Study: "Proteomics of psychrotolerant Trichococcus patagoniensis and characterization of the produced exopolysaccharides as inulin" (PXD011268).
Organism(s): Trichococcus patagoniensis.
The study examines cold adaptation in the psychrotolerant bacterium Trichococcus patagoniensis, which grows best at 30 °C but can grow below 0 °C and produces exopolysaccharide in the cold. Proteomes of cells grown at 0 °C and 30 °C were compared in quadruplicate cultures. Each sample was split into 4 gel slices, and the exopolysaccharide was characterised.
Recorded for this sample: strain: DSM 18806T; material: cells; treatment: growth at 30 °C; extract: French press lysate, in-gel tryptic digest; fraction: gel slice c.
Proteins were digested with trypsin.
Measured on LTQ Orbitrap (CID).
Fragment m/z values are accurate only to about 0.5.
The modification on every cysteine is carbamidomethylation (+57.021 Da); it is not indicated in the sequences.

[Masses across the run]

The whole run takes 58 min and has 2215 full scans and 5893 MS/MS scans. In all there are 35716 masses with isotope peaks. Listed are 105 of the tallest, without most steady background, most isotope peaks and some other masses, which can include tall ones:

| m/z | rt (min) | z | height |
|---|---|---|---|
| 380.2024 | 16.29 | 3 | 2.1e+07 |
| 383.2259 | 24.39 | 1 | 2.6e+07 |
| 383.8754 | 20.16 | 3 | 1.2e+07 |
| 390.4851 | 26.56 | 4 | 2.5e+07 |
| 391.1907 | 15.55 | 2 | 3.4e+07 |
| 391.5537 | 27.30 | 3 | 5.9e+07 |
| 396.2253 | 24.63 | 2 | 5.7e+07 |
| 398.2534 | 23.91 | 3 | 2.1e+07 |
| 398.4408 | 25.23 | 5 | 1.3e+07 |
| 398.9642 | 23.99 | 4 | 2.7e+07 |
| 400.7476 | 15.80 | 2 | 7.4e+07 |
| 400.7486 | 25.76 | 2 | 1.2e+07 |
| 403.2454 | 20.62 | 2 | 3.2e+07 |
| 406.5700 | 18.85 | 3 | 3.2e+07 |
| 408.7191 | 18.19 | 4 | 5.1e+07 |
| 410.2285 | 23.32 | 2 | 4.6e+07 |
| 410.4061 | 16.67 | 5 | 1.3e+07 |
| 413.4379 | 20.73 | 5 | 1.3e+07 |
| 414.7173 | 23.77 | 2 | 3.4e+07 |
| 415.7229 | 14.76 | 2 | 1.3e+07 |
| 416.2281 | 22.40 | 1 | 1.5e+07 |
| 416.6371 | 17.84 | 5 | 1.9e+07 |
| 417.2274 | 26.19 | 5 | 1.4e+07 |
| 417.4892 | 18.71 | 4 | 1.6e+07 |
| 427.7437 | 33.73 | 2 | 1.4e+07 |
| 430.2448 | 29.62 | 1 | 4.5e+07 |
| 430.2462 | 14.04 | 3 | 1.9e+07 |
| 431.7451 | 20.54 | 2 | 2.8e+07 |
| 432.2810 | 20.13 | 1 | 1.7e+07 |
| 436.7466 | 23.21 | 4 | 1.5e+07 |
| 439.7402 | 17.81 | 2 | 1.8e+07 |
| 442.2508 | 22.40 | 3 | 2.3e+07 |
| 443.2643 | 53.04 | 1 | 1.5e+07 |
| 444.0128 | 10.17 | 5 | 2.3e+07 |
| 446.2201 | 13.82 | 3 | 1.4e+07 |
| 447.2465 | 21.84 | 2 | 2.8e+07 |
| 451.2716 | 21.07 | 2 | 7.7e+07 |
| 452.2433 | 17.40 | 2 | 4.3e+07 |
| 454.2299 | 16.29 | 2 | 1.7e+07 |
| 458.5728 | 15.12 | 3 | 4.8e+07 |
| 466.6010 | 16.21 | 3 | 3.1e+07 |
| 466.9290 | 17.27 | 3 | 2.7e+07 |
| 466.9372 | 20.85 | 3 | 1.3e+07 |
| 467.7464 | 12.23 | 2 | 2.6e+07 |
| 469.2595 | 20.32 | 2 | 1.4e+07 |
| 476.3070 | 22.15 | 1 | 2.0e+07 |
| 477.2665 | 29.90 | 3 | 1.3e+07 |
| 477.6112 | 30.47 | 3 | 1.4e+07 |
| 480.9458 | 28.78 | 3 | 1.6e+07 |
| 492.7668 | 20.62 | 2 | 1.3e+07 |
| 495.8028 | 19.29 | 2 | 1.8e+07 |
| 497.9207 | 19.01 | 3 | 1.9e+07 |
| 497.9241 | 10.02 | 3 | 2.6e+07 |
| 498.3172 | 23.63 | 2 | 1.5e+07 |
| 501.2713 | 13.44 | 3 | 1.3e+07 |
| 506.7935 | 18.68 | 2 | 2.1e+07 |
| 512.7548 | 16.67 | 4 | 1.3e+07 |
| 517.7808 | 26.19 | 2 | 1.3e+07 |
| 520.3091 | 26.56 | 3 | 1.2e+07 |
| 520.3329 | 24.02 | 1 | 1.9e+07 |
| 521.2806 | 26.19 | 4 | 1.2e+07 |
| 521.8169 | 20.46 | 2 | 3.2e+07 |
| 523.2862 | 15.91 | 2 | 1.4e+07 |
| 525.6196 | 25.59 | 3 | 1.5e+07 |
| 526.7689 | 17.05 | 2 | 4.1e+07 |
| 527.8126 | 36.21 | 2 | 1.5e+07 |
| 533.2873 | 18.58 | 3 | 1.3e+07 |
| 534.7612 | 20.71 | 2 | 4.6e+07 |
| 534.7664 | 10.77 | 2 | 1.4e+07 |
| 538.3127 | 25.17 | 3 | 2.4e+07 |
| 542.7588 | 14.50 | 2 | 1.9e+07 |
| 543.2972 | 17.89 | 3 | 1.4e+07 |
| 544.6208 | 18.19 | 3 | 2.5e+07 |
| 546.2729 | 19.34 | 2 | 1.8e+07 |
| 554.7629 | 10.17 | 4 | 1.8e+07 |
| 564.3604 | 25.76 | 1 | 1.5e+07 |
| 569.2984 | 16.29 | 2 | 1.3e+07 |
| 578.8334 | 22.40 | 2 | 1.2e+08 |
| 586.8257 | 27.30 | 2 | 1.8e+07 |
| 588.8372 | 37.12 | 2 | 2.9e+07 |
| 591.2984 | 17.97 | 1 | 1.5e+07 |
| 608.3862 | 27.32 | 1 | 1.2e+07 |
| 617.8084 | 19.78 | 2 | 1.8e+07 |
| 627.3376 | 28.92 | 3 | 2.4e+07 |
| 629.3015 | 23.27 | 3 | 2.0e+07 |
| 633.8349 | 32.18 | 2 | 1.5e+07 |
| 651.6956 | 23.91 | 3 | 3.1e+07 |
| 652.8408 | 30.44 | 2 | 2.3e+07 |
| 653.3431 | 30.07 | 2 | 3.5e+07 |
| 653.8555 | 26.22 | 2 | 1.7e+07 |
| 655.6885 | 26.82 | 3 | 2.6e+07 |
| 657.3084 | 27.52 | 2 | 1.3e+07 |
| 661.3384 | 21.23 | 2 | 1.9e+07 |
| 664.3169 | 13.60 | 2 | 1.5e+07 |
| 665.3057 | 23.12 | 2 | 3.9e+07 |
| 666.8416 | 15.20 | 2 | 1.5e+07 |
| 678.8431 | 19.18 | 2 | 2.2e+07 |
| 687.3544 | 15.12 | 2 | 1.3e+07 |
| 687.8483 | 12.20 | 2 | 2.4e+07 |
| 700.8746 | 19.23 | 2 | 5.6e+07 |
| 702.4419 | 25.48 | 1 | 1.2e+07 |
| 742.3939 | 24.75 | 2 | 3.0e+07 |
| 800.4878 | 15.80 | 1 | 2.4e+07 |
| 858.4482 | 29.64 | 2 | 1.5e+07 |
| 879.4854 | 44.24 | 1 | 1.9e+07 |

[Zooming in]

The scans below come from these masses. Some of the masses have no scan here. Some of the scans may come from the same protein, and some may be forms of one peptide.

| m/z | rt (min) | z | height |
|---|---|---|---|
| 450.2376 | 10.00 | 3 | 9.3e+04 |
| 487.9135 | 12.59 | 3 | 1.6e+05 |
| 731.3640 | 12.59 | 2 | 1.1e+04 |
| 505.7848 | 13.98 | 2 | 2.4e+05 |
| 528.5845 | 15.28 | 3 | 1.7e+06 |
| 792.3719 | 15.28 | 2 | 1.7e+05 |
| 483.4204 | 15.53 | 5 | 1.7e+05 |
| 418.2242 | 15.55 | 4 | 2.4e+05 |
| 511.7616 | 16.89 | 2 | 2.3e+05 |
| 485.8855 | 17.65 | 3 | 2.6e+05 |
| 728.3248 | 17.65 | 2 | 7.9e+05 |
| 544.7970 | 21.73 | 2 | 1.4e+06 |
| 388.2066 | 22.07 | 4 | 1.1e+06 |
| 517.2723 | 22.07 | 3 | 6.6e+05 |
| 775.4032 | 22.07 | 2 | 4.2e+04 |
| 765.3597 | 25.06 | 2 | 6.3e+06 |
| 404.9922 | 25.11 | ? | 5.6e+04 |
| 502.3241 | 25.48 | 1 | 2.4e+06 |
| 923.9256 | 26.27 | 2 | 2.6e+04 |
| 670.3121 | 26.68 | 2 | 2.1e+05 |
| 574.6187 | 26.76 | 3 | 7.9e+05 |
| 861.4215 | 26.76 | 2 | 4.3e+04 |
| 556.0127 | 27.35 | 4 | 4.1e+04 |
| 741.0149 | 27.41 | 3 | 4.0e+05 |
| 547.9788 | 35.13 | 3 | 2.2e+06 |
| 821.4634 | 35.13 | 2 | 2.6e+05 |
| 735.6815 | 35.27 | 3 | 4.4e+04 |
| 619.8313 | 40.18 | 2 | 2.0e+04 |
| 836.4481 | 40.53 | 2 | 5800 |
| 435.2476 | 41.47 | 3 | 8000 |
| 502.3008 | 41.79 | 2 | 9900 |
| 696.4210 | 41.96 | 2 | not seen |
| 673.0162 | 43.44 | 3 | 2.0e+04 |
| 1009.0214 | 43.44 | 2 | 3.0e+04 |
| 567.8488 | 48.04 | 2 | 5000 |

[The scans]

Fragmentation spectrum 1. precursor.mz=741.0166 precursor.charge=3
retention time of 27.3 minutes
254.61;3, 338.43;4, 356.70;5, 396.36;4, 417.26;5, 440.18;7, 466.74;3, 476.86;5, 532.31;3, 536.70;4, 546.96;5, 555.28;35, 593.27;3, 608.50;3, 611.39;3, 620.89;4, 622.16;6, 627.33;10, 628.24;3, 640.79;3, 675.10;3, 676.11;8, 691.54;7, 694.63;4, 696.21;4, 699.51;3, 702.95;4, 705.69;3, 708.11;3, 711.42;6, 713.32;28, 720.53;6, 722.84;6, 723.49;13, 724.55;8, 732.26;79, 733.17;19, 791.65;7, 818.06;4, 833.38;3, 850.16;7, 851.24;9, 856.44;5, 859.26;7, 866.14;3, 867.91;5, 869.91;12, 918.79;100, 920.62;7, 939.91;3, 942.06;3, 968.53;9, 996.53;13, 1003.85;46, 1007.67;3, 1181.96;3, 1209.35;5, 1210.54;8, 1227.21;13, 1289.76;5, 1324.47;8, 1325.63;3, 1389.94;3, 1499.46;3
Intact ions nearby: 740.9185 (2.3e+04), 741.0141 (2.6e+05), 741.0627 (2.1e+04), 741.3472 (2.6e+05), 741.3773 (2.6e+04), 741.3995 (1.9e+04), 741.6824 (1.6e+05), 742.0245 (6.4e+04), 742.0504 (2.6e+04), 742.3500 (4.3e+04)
Identified fragments: 918.79 = y16++, 968.53 = y17++, 1003.85 = y18++, 694.63 = b7+, 620.89 = b11++, 856.44 = b16++
Peptide matches:
- TLAVPIVHM(+15.99)M(+15.99)DAAAEEGDYR - confident, 99%

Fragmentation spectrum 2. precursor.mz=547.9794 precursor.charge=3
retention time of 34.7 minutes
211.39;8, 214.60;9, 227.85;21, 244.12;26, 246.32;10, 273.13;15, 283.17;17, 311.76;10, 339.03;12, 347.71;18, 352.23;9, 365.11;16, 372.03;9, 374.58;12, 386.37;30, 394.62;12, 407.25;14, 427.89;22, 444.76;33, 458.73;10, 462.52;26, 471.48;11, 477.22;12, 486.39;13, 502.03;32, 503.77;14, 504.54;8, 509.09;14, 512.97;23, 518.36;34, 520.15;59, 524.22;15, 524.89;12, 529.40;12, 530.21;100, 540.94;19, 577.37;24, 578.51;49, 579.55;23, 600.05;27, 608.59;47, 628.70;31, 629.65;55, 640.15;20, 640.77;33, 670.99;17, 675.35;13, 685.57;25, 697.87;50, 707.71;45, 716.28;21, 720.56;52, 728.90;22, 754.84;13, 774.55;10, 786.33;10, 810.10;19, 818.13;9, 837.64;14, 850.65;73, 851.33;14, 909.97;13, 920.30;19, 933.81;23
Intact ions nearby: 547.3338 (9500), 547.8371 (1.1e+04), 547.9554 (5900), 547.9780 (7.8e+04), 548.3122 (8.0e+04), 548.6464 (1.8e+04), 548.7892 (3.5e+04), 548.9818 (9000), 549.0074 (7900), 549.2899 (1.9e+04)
Identified fragments: 246.32 = y2+, 628.70 = y11++, 685.57 = y12++, 273.13 = b3+, 386.37 = b4+
Peptide matches:
- NSAIPLLDTTKIEAR - probable, 95%

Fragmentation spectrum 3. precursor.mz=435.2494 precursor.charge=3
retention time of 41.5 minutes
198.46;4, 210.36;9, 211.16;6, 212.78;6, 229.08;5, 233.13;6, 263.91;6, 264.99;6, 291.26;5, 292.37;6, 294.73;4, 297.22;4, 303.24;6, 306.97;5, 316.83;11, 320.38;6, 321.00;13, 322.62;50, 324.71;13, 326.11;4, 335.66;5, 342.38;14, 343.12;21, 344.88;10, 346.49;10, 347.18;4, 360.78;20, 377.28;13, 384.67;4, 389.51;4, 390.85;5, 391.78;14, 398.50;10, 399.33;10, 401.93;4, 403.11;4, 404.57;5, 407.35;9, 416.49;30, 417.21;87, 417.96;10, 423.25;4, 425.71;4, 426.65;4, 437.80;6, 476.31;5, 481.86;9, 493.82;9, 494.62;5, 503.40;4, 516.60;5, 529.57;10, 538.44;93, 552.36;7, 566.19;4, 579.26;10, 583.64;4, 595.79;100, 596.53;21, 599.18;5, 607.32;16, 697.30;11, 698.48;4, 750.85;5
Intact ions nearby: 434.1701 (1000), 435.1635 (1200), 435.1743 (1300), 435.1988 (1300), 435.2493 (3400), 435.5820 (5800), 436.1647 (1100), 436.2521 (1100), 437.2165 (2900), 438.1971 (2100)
Identified fragments: 607.32 = y5+, 360.78 = y6++, 481.86 = y8++, 538.44 = y9++, 595.79 = y10++, 229.08 = b2+, 697.30 = b6+, 579.26 = b10++, 698.48 = b6+ 13C
Peptide matches:
- IDLNKLIDMTK - confident, 99%

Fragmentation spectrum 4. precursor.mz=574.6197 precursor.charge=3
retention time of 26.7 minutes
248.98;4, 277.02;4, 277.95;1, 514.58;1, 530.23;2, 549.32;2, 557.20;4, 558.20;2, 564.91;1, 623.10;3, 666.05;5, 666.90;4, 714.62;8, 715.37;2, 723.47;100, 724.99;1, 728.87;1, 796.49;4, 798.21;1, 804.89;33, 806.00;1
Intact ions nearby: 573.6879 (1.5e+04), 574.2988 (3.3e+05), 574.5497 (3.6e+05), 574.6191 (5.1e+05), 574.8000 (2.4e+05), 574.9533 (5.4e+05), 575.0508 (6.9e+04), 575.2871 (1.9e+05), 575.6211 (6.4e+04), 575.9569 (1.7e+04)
Identified fragments: 623.10 = y11++, 723.47 = y13++, 804.89 = y14++, 277.02 = b2+, 248.98 = a2+
Peptide matches:
- IYNSFADSEIYSGKK - probable, 90%

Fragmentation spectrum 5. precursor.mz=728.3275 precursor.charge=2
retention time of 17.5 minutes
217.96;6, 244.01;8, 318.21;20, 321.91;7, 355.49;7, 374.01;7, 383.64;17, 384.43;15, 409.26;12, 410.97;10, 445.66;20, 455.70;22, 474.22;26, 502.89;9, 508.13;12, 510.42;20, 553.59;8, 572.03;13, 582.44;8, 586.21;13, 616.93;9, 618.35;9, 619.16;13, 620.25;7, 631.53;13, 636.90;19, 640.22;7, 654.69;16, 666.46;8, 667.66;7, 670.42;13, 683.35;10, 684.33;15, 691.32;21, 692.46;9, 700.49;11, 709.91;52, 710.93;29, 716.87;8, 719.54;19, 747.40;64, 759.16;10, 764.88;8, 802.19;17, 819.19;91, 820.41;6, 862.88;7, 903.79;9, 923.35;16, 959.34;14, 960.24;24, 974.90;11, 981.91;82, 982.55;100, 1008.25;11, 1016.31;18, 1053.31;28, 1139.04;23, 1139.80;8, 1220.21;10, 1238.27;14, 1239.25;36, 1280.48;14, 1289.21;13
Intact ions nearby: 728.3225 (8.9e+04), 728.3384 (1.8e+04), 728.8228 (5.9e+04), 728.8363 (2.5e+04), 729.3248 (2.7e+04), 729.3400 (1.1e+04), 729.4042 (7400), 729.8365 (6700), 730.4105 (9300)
Identified fragments: 217.96 = y2+, 691.32 = y6+, 819.19 = y7+, 982.55 = y8+, 1053.31 = y9+, 1239.25 = y11+, 474.22 = b5+, 636.90 = b6+, 1008.25 = b9+, 1238.27 = b11+, 802.19 = y7-NH3+, 619.16 = b6-H2O+, 1220.21 = b11-H2O+, 692.46 = y6+ 13C
Peptide matches:
- SEDAAYQENMVAK - confident, 99%

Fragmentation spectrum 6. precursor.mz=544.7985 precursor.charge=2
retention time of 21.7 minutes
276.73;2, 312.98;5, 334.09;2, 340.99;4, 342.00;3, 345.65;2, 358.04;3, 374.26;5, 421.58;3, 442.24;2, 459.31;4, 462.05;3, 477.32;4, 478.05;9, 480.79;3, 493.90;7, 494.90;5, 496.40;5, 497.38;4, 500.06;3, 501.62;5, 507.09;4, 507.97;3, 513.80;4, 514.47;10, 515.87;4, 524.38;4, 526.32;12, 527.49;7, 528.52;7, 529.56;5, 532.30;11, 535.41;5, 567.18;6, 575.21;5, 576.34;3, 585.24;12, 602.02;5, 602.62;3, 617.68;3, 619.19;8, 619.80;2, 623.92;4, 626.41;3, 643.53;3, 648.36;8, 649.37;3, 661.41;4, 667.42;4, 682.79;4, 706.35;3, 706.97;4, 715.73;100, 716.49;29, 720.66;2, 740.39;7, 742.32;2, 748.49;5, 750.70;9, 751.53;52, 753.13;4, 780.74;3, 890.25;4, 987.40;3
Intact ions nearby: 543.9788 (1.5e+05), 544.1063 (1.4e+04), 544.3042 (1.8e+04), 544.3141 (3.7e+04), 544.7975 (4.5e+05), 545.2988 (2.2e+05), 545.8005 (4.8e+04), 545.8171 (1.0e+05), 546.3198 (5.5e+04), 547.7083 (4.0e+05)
Identified fragments: 514.47 = y5+, 585.24 = y6+, 748.49 = y7+, 575.21 = b6+, 576.34 = b6+ 13C
Peptide matches:
- IGGLYAPGQGR - probable, 90%

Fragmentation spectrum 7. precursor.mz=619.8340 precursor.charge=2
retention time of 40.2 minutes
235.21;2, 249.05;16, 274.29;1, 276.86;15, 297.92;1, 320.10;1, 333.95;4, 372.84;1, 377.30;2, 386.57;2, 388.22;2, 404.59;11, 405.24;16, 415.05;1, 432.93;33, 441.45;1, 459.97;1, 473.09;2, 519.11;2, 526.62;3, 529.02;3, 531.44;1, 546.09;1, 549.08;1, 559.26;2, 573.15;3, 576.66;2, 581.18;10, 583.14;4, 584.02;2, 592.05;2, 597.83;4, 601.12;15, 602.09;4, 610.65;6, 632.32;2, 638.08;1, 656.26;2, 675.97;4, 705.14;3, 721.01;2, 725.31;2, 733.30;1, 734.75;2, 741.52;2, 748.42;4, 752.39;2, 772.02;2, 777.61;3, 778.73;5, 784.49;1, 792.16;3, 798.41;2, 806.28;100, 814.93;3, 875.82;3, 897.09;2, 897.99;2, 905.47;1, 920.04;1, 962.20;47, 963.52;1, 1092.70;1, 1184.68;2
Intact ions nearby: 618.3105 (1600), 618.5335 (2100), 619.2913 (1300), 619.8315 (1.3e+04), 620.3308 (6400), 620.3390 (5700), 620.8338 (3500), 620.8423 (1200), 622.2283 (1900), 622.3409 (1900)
Identified fragments: 806.28 = y7+, 962.20 = y9+, 276.86 = b2+, 333.95 = b3+, 432.93 = b4+, 792.16 = b7+, 529.02 = y5-NH3+, 249.05 = a2+, 405.24 = a4+, 610.65 = p-H2O++
Peptide matches:
- YIGVPYVWGGK - confident, 98%

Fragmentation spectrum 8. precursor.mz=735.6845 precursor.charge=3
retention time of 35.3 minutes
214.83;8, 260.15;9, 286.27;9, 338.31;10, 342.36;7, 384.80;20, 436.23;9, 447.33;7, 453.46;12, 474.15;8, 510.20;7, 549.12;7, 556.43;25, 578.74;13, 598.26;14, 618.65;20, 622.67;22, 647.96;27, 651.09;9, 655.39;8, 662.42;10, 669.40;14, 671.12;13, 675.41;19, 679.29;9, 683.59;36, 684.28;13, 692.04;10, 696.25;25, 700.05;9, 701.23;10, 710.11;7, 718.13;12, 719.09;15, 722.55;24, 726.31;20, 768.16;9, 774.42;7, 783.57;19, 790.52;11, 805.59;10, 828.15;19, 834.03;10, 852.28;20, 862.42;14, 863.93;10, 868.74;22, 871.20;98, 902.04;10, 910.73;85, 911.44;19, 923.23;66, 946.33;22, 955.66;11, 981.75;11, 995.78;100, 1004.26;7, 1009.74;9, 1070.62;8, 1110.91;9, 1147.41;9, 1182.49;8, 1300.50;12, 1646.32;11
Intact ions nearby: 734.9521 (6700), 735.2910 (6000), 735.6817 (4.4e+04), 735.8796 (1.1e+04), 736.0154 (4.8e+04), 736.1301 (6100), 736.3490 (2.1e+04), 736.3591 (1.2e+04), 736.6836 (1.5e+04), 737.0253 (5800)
Identified fragments: 338.31 = y2+, 510.20 = y4+, 768.16 = y6+, 384.80 = y6++, 549.12 = y10++, 862.42 = y15++, 995.78 = y18++, 286.27 = b3+, 683.59 = b13++, 436.23 = y3-NH3+, 902.04 = y16-H2O++, 910.73 = y16++ or y8+
Peptide matches:
- TLAVPIVHM(+15.99)MDAAAEEGDYR - possible, 60%
- TLAVPIVHMM(+15.99)DAAAEEGDYR - possible, 40%
These differ only in where the modification sits.

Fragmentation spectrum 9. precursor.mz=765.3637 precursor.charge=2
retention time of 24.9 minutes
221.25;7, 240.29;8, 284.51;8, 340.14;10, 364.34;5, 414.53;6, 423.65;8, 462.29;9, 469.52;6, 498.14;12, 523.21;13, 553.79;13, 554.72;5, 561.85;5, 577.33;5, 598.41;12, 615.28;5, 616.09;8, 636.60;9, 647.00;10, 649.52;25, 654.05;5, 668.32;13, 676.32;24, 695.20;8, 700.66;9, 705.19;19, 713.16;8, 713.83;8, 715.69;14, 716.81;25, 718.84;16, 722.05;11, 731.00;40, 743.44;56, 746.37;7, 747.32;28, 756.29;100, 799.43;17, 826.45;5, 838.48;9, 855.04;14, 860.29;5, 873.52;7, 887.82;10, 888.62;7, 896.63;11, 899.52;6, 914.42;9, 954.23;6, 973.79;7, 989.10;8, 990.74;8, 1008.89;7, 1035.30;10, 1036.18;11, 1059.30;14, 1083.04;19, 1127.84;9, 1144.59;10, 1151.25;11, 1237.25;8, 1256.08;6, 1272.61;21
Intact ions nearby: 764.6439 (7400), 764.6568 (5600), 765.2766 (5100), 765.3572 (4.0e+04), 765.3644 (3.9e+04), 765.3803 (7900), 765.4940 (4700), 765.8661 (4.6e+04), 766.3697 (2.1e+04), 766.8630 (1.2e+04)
Identified fragments: 523.21 = y5+, 799.43 = y7+, 914.42 = y8+, 1144.59 = y10+, 1272.61 = y11+, 616.09 = b5+, 731.00 = b6+, 240.29 = b2-H2O+, 598.41 = b5-H2O+, 713.16 = b6-H2O+, 756.29 = p-H2O++
Peptide matches:
- EKQTEDYISGRFG - confident, 99%

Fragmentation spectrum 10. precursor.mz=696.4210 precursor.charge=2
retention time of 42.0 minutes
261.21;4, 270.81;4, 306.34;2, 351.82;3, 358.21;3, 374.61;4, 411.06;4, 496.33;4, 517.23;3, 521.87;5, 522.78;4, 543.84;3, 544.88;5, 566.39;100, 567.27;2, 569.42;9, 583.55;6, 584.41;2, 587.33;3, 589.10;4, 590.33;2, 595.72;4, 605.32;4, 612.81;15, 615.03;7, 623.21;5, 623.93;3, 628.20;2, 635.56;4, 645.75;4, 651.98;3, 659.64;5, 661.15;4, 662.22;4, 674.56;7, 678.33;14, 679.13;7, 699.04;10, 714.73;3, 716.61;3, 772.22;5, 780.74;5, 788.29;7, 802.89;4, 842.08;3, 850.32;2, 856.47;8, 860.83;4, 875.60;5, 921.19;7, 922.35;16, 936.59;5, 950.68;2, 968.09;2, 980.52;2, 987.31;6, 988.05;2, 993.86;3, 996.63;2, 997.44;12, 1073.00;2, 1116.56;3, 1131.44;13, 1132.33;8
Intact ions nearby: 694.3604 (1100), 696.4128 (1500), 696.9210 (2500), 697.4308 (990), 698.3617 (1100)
Identified fragments: 517.23 = y4+, 1131.44 = y10+, 566.39 = y10++, 358.21 = b3+, 1116.56 = b10+, 1132.33 = y10+ 13C
Peptide matches:
- FLPLYGLALKEK - probable, 95%

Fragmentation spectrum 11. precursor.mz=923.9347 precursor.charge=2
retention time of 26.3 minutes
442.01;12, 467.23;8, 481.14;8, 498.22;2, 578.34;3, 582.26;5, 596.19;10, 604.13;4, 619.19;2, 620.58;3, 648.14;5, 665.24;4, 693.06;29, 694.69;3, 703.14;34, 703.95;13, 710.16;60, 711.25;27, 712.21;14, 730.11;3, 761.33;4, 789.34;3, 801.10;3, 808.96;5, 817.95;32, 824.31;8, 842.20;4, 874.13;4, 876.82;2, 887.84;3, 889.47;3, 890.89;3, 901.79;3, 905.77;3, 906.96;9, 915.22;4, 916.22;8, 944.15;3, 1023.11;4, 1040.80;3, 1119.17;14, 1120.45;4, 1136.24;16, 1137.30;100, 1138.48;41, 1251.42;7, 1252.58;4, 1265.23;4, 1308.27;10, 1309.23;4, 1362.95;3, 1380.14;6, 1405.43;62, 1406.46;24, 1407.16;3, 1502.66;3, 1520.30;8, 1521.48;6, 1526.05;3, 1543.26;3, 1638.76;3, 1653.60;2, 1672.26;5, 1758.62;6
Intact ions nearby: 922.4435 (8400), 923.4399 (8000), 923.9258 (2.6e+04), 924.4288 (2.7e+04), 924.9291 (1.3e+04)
Identified fragments: 467.23 = y3+, 582.26 = y4+, 824.31 = y6+, 1137.30 = y9+, 1251.42 = y10+, 1308.27 = y11+, 1405.43 = y12+, 703.14 = y12++, 1520.30 = y13+, 817.95 = y14++, 442.01 = b4+, 596.19 = b6+, 710.16 = b7+, 1136.24 = b11+, 1265.23 = b12+, 789.34 = b8-H2O+, 693.06 = b7-NH3+ or y5-H2O+, 1119.17 = y9-H2O+ or b11-NH3+, 1138.48 = y9+ 13C, 1252.58 = y10+ 13C, 1309.23 = y11+ 13C, 1406.46 = y12+ 13C, 1521.48 = y13+ 13C
Peptide matches:
- VLNDPGNPDTIEDYER - confident, 99%

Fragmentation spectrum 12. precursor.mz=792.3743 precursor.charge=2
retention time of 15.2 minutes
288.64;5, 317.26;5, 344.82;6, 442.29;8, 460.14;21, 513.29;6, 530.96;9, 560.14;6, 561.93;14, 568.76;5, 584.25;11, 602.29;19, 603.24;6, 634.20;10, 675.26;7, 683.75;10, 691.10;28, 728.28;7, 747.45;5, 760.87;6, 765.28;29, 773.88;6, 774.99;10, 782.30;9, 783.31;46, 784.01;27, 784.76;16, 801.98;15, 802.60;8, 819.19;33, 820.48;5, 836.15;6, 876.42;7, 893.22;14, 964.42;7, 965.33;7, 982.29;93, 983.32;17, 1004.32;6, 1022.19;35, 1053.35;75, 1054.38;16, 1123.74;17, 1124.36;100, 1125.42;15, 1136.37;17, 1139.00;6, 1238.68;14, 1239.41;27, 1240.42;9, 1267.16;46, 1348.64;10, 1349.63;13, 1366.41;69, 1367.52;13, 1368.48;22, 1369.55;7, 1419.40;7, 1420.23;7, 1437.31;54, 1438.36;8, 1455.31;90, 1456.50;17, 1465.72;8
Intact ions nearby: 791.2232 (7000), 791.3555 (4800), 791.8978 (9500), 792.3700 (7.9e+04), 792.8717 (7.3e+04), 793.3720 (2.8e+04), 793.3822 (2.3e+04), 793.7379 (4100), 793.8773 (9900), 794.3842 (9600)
Against scan 5, this peptide measures about 128.09 Da heavier. Shared peaks include scan 5's y6+, y7+, y8+, y9+ and y11+. Moved by the same mass: that scan's b5+ to 602.29 (b6+ here), b6+ to 765.28 (b7+ here), b9+ to 1136.37 (b10+ here), b11+ to 1366.41 (b12+ here).
Identified fragments: 561.93 = y5+, 691.10 = y6+, 819.19 = y7+, 982.29 = y8+, 1053.35 = y9+, 1124.36 = y10+, 1239.41 = y11+, 1368.48 = y12+, 1455.31 = y13+, 728.28 = y13++, 344.82 = b3+, 460.14 = b4+, 530.96 = b5+, 602.29 = b6+, 765.28 = b7+, 893.22 = b8+, 1022.19 = b9+, 1136.37 = b10+, 568.76 = b10++, 1267.16 = b11+, 634.20 = b11++, 1366.41 = b12+, 683.75 = b12++, 1437.31 = b13+, 964.42 = y8-H2O+, 584.25 = b6-H2O+, 1004.32 = b9-H2O+, 1419.40 = b13-H2O+, 783.31 = p-H2O++, 784.01 = p-NH3++, 603.24 = b6+ 13C, 983.32 = y8+ 13C, 1054.38 = y9+ 13C, 1125.42 = y10+ 13C, 1240.42 = y11+ 13C, 1367.52 = b12+ 13C, 1369.55 = y12+ 13C, 1456.50 = y13+ 13C
Peptide matches:
- KSEDAAYQENMVAK - confident, 99%

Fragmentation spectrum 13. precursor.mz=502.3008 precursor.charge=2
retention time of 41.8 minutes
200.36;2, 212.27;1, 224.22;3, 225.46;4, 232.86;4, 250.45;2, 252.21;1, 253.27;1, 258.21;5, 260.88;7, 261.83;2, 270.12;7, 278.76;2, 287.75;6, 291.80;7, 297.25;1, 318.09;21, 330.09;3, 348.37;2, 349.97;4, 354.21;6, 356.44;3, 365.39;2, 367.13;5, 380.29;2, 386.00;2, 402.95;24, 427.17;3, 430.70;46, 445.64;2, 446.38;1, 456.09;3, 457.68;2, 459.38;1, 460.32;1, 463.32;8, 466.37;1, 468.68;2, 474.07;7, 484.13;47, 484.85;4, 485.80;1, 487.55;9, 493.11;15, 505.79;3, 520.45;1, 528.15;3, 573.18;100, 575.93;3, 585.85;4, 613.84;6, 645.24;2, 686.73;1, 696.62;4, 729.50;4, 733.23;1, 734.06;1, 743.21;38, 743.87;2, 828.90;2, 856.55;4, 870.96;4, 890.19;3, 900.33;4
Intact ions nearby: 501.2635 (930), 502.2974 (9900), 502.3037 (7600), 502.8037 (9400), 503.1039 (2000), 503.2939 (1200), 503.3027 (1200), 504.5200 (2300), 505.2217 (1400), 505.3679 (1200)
Identified fragments: 573.18 = y5+, 743.21 = y7+, 890.19 = y8+, 260.88 = b2+, 318.09 = b3+, 528.15 = b5+, 232.86 = a2+, 402.95 = a4+, 493.11 = p-H2O++
Peptide matches:
- LFGLPTSIR - probable, 95%

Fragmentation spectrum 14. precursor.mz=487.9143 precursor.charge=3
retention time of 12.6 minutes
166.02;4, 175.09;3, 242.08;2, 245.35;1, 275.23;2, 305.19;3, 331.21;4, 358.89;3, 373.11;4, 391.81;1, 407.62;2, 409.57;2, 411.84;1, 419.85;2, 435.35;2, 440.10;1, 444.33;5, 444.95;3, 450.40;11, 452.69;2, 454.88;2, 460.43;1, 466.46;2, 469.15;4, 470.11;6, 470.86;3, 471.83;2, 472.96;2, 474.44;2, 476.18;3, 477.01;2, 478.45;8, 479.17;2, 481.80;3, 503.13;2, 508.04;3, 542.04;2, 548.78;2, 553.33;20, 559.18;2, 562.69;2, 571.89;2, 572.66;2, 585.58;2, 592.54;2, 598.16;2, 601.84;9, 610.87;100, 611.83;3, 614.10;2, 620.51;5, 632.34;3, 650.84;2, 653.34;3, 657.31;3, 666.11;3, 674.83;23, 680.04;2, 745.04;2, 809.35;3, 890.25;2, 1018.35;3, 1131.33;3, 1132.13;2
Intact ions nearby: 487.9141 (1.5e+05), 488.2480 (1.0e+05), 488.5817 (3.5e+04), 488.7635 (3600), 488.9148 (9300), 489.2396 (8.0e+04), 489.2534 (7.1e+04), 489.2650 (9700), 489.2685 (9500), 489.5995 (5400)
Identified fragments: 175.09 = y1+, 331.21 = y2+, 305.19 = y4++, 435.35 = y6++, 553.33 = y8++, 610.87 = y9++, 674.83 = y10++, 450.40 = y10+++, 1131.33 = b9+, 601.84 = y9-H2O++, 1132.13 = b9+ 13C
Peptide matches:
- IKDHVMEYDRR - confident, 99%

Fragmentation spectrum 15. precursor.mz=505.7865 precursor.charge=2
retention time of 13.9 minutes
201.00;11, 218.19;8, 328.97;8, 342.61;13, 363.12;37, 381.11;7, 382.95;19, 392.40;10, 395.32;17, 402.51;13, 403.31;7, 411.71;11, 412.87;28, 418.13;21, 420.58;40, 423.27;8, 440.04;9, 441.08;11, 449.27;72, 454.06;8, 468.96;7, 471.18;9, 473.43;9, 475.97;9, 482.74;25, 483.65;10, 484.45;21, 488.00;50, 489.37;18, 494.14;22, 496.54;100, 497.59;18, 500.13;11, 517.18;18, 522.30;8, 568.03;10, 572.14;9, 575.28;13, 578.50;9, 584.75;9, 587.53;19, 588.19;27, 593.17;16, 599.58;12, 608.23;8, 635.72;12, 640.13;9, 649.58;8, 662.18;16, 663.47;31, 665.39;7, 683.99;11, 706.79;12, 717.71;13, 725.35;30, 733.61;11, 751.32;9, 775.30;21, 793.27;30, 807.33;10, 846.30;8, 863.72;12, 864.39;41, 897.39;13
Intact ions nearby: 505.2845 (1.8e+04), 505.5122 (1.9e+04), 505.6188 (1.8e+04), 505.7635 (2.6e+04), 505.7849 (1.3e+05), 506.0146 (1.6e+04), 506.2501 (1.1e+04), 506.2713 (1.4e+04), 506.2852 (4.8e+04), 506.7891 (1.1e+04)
Identified fragments: 418.13 = y4+, 517.18 = y5+, 588.19 = y6+, 725.35 = y7+, 363.12 = y7++, 420.58 = y8++, 897.39 = y9+, 449.27 = y9++, 494.14 = b5+, 593.17 = b6+, 793.27 = b8+, 864.39 = b9+, 201.00 = y2-NH3+, 662.18 = b7-H2O+, 775.30 = b8-H2O+, 846.30 = b9-H2O+, 496.54 = p-H2O++
Peptide matches:
- IGDHAVSIAK - confident, 99%

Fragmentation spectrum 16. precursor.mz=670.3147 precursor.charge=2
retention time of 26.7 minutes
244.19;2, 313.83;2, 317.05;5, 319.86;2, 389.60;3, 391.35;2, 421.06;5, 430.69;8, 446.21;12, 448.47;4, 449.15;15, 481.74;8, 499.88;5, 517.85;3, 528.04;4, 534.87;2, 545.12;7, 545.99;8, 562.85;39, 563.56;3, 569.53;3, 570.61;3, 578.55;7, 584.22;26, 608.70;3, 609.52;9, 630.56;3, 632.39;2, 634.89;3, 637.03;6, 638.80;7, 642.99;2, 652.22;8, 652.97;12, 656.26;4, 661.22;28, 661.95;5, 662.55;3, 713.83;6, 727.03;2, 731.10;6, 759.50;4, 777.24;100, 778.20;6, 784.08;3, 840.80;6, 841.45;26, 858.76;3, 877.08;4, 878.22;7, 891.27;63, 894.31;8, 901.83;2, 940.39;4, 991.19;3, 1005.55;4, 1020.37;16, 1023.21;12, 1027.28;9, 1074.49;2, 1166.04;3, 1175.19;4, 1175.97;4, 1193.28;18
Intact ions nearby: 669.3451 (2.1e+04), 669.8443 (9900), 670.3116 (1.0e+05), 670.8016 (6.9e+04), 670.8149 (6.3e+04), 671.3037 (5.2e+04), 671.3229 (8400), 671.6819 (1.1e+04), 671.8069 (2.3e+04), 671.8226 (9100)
Identified fragments: 317.05 = y3+, 446.21 = y4+, 777.24 = y7+, 891.27 = y8+, 1020.37 = y9+, 584.22 = y10++, 319.86 = b3+, 449.15 = b4+, 562.85 = b5+, 731.10 = b7+, 894.31 = b8+, 1023.21 = b9+, 1193.28 = b11+, 545.12 = b5-H2O+, 545.99 = b5-NH3+, 421.06 = a4+, 661.22 = p-H2O++, 778.20 = y7+ 13C
Peptide matches:
- GDFENPAYEGLK - confident, 99%

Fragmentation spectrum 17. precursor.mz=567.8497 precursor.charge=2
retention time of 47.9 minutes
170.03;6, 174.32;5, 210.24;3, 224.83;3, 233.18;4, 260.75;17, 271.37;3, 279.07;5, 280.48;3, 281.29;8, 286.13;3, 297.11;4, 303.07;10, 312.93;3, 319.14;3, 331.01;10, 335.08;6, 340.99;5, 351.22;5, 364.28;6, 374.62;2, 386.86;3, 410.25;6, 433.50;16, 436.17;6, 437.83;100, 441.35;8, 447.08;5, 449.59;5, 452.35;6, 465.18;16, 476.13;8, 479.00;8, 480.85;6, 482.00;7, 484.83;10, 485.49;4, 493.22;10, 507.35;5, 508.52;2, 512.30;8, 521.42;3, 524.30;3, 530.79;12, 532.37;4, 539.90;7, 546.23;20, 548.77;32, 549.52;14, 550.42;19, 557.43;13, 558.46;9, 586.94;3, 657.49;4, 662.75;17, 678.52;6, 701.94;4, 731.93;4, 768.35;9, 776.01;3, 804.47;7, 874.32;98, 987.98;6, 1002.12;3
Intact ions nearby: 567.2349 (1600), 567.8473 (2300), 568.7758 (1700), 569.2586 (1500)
Identified fragments: none made
Peptide matches: unknown

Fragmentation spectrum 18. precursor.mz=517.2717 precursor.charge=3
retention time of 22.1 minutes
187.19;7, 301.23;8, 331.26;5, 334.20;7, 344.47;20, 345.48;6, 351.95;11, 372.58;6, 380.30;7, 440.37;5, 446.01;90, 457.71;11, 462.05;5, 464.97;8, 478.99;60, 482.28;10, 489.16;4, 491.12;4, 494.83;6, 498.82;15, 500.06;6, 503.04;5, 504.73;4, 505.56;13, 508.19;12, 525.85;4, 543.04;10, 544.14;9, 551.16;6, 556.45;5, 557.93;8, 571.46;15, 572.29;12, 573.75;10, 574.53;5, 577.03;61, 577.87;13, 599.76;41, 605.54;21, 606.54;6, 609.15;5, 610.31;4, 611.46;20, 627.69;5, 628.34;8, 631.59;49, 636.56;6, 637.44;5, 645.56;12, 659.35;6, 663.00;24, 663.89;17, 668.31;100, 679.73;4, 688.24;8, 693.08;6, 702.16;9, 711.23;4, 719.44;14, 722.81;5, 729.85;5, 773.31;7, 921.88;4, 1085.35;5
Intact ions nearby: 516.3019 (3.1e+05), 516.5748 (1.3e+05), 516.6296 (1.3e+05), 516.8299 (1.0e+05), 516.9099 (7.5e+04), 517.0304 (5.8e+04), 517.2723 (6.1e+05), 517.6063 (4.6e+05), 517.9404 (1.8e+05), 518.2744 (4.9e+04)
Identified fragments: 331.26 = y3+, 351.95 = y6++, 380.30 = y7++, 462.05 = y8++, 543.04 = y9++, 599.76 = y10++, 668.31 = y11++, 446.01 = y11+++, 478.99 = y12+++, 628.34 = b5+, 645.56 = b11++, 334.20 = b3-H2O+, 187.19 = a2+, 702.16 = b12++ or y6+
Peptide matches:
- DVHLYYGKNEALK - confident, 99%

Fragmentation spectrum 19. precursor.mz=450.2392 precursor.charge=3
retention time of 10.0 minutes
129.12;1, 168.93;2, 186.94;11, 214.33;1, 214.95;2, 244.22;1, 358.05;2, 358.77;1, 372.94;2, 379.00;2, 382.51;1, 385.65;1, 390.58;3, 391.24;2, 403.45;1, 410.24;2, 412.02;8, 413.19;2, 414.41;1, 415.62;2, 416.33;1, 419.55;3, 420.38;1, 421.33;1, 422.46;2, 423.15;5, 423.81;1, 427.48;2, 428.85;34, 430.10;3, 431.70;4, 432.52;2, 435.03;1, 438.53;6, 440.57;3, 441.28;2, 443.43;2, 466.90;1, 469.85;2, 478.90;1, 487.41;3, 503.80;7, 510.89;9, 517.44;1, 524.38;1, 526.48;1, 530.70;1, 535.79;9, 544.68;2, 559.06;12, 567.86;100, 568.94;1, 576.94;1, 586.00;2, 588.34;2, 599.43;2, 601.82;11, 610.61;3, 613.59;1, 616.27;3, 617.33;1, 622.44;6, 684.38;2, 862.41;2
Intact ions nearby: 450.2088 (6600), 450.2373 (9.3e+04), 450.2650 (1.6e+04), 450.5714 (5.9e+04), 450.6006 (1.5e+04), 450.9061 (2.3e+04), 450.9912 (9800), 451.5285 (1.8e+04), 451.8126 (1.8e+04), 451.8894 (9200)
Identified fragments: 487.41 = y4+, 616.27 = y5+, 510.89 = y8++, 567.86 = y9++, 412.02 = y10+++, 214.95 = b2+, 431.70 = b7++, 601.82 = b10++, 186.94 = a2+, 559.06 = y9-H2O++ or y9-NH3++, 617.33 = y5+ 13C
Peptide matches:
- DVNRTM(+15.99)EALRK - confident, 99%

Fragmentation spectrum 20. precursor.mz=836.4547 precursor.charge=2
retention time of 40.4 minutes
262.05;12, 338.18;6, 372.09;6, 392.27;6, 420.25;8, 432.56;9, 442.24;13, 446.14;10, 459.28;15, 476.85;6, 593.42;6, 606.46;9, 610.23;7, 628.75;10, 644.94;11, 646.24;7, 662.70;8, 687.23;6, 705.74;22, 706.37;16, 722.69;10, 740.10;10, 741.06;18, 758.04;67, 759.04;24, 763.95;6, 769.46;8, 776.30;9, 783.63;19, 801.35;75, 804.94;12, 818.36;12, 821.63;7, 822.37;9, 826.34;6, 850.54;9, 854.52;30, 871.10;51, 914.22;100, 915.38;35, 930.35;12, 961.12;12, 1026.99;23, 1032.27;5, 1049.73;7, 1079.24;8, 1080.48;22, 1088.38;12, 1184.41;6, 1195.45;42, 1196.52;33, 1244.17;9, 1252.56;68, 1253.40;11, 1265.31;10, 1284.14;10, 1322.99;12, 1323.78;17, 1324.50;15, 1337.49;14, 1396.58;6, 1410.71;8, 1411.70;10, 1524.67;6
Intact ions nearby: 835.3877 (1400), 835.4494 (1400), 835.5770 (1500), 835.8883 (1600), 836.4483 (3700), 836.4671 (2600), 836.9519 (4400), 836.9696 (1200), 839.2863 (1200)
Identified fragments: 801.35 = y7+, 914.22 = y8+, 1195.45 = y11+, 1252.56 = y12+, 1323.78 = y13+, 662.70 = y13++, 1410.71 = y14+, 705.74 = y14++, 262.05 = b2+, 420.25 = b4+, 476.85 = b5+, 644.94 = b7+, 758.04 = b8+, 871.10 = b9+, 1184.41 = b12+, 1396.58 = b14+, 372.09 = y3-NH3+, 687.23 = y6-NH3+, 740.10 = b8-H2O+, 741.06 = b8-NH3+, 1079.24 = b11-H2O+, 1080.48 = y10-H2O+ or b11-NH3+, 759.04 = b8+ 13C, 915.38 = y8+ 13C, 1196.52 = y11+ 13C, 1253.40 = y12+ 13C
Peptide matches:
- NFSAGPAILPESVLEK - confident, 99%

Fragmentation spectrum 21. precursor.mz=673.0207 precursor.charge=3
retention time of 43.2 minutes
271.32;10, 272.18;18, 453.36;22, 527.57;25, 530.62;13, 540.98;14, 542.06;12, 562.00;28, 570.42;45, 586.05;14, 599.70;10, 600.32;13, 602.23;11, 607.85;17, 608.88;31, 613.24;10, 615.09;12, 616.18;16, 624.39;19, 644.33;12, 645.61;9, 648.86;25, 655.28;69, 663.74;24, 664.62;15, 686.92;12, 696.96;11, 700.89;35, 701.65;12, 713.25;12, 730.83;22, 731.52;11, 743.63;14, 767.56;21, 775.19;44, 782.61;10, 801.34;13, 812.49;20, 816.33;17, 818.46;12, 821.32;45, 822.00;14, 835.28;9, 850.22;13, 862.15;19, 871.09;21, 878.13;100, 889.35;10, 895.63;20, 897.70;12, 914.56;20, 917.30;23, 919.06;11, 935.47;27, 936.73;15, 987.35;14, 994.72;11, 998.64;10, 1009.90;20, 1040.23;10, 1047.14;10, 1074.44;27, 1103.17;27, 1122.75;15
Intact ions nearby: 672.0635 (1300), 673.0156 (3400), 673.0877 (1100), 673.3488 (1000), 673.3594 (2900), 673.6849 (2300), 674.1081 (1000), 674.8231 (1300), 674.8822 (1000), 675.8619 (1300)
Identified fragments: 616.18 = y5+, 801.34 = y7+, 914.56 = y8+, 570.42 = y10++, 818.46 = y14++, 895.63 = y16++, 878.13 = b9+, 608.88 = b12++, 822.00 = b16++, 713.25 = b8-H2O+
Peptide matches:
- AGVGPADYFPQLNAQLVEK - confident, 99%

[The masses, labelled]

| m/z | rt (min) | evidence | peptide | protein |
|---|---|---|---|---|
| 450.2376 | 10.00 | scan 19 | DVNRTM(+15.99)EALRK | Putative dehydrogenase (A0A2T5IJY0) |
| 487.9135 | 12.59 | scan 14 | IKDHVMEYDRR | dapH |
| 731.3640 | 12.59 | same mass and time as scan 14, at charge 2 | IKDHVMEYDRR | dapH |
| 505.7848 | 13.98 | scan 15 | IGDHAVSIAK | Phosphate-specific transport system accessory protein PhoU (A0A2T5IMG2) |
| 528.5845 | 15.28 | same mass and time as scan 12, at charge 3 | KSEDAAYQENMVAK | Major membrane immunogen (Membrane-anchored lipoprotein) (A0A2T5IJG5) |
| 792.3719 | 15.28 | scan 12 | KSEDAAYQENMVAK | Major membrane immunogen (Membrane-anchored lipoprotein) (A0A2T5IJG5) |
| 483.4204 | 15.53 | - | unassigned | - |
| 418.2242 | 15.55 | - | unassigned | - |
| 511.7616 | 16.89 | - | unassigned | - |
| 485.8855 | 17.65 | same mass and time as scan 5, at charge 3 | SEDAAYQENMVAK | Major membrane immunogen (Membrane-anchored lipoprotein) (A0A2T5IJG5) |
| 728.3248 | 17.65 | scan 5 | SEDAAYQENMVAK | Major membrane immunogen (Membrane-anchored lipoprotein) (A0A2T5IJG5) |
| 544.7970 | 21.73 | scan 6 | IGGLYAPGQGR | Calcineurin-like phosphoesterase domain-containing protein (A0A2T5IJX7) |
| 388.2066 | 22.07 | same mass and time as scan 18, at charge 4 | DVHLYYGKNEALK | Phosphate ABC transporter ATP-binding protein (PhoT family) (A0A2T5IMF9) |
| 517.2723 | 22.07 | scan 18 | DVHLYYGKNEALK | Phosphate ABC transporter ATP-binding protein (PhoT family) (A0A2T5IMF9) |
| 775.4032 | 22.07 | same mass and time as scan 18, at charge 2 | DVHLYYGKNEALK | Phosphate ABC transporter ATP-binding protein (PhoT family) (A0A2T5IMF9) |
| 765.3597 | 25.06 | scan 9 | EKQTEDYISGRFG | Phosphate ABC transporter ATP-binding protein (PhoT family) (A0A2T5IMF9) |
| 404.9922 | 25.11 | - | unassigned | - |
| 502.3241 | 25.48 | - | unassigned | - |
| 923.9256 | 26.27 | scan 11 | VLNDPGNPDTIEDYER | Putative dehydrogenase (A0A2T5IJY0) |
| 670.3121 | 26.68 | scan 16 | GDFENPAYEGLK | dapH |
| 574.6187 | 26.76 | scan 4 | IYNSFADSEIYSGKK | Putative dehydrogenase (A0A2T5IJY0) |
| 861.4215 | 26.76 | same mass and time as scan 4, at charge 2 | IYNSFADSEIYSGKK | Putative dehydrogenase (A0A2T5IJY0) |
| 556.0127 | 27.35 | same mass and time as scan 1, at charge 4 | TLAVPIVHM(+15.99)M(+15.99)DAAAEEGDYR | PTS system mannose-specific IIC component (A0A2T5IL07) |
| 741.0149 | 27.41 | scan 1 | TLAVPIVHM(+15.99)M(+15.99)DAAAEEGDYR | PTS system mannose-specific IIC component (A0A2T5IL07) |
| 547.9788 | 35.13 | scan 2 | NSAIPLLDTTKIEAR | dapH |
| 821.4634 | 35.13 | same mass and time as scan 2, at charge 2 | NSAIPLLDTTKIEAR | dapH |
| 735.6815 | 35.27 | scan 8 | TLAVPIVHM(+15.99)MDAAAEEGDYR (site uncertain) | PTS system mannose-specific IIC component (A0A2T5IL07) |
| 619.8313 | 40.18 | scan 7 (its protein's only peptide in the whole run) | YIGVPYVWGGK | Peptidoglycan hydrolase CwlO-like protein (A0A2T5IPG4) (rests on one peptide) |
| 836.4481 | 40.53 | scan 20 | NFSAGPAILPESVLEK | serC |
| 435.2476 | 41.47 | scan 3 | IDLNKLIDMTK | Calcineurin-like phosphoesterase domain-containing protein (A0A2T5IJX7) |
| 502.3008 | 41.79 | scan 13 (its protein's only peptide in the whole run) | LFGLPTSIR | argG (rests on one peptide) |
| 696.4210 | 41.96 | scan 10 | FLPLYGLALKEK | Type IV pilus assembly protein PilM (A0A2T5IQB4) |
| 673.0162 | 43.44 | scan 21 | AGVGPADYFPQLNAQLVEK | Major membrane immunogen (Membrane-anchored lipoprotein) (A0A2T5IJG5) |
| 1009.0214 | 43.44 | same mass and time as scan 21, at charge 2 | AGVGPADYFPQLNAQLVEK | Major membrane immunogen (Membrane-anchored lipoprotein) (A0A2T5IJG5) |
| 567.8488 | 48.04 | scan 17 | unassigned | - |

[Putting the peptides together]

- Scans 2, 14 and 16: 3 peptides of 2,3,4,5-tetrahydropyridine-2,6-dicarboxylate N-acetyltransferase (dapH, A0A2T5I8U8). These scans cover residues 31-42 and 70-95 of its 237 residues.
- Scans 3 and 6: 2 peptides of Calcineurin-like phosphoesterase domain-containing protein (C8U37_11042, A0A2T5IJX7). These scans cover residues 62-72 and 227-237 of its 291 residues.
- Scans 4, 11 and 19: 3 peptides of Putative dehydrogenase (C8U37_11045, A0A2T5IJY0). These scans cover residues 231-245, 290-305 and 312-322 of its 331 residues.
- Scans 5, 12 and 21: 3 peptides of Major membrane immunogen (Membrane-anchored lipoprotein) (C8U37_11116, A0A2T5IJG5). These scans cover residues 103-135 of its 181 residues.
- Scans 9 and 18: 2 peptides of Phosphate ABC transporter ATP-binding protein (PhoT family) (C8U37_106144, A0A2T5IMF9). These scans cover residues 12-24 and 242-254 of its 254 residues.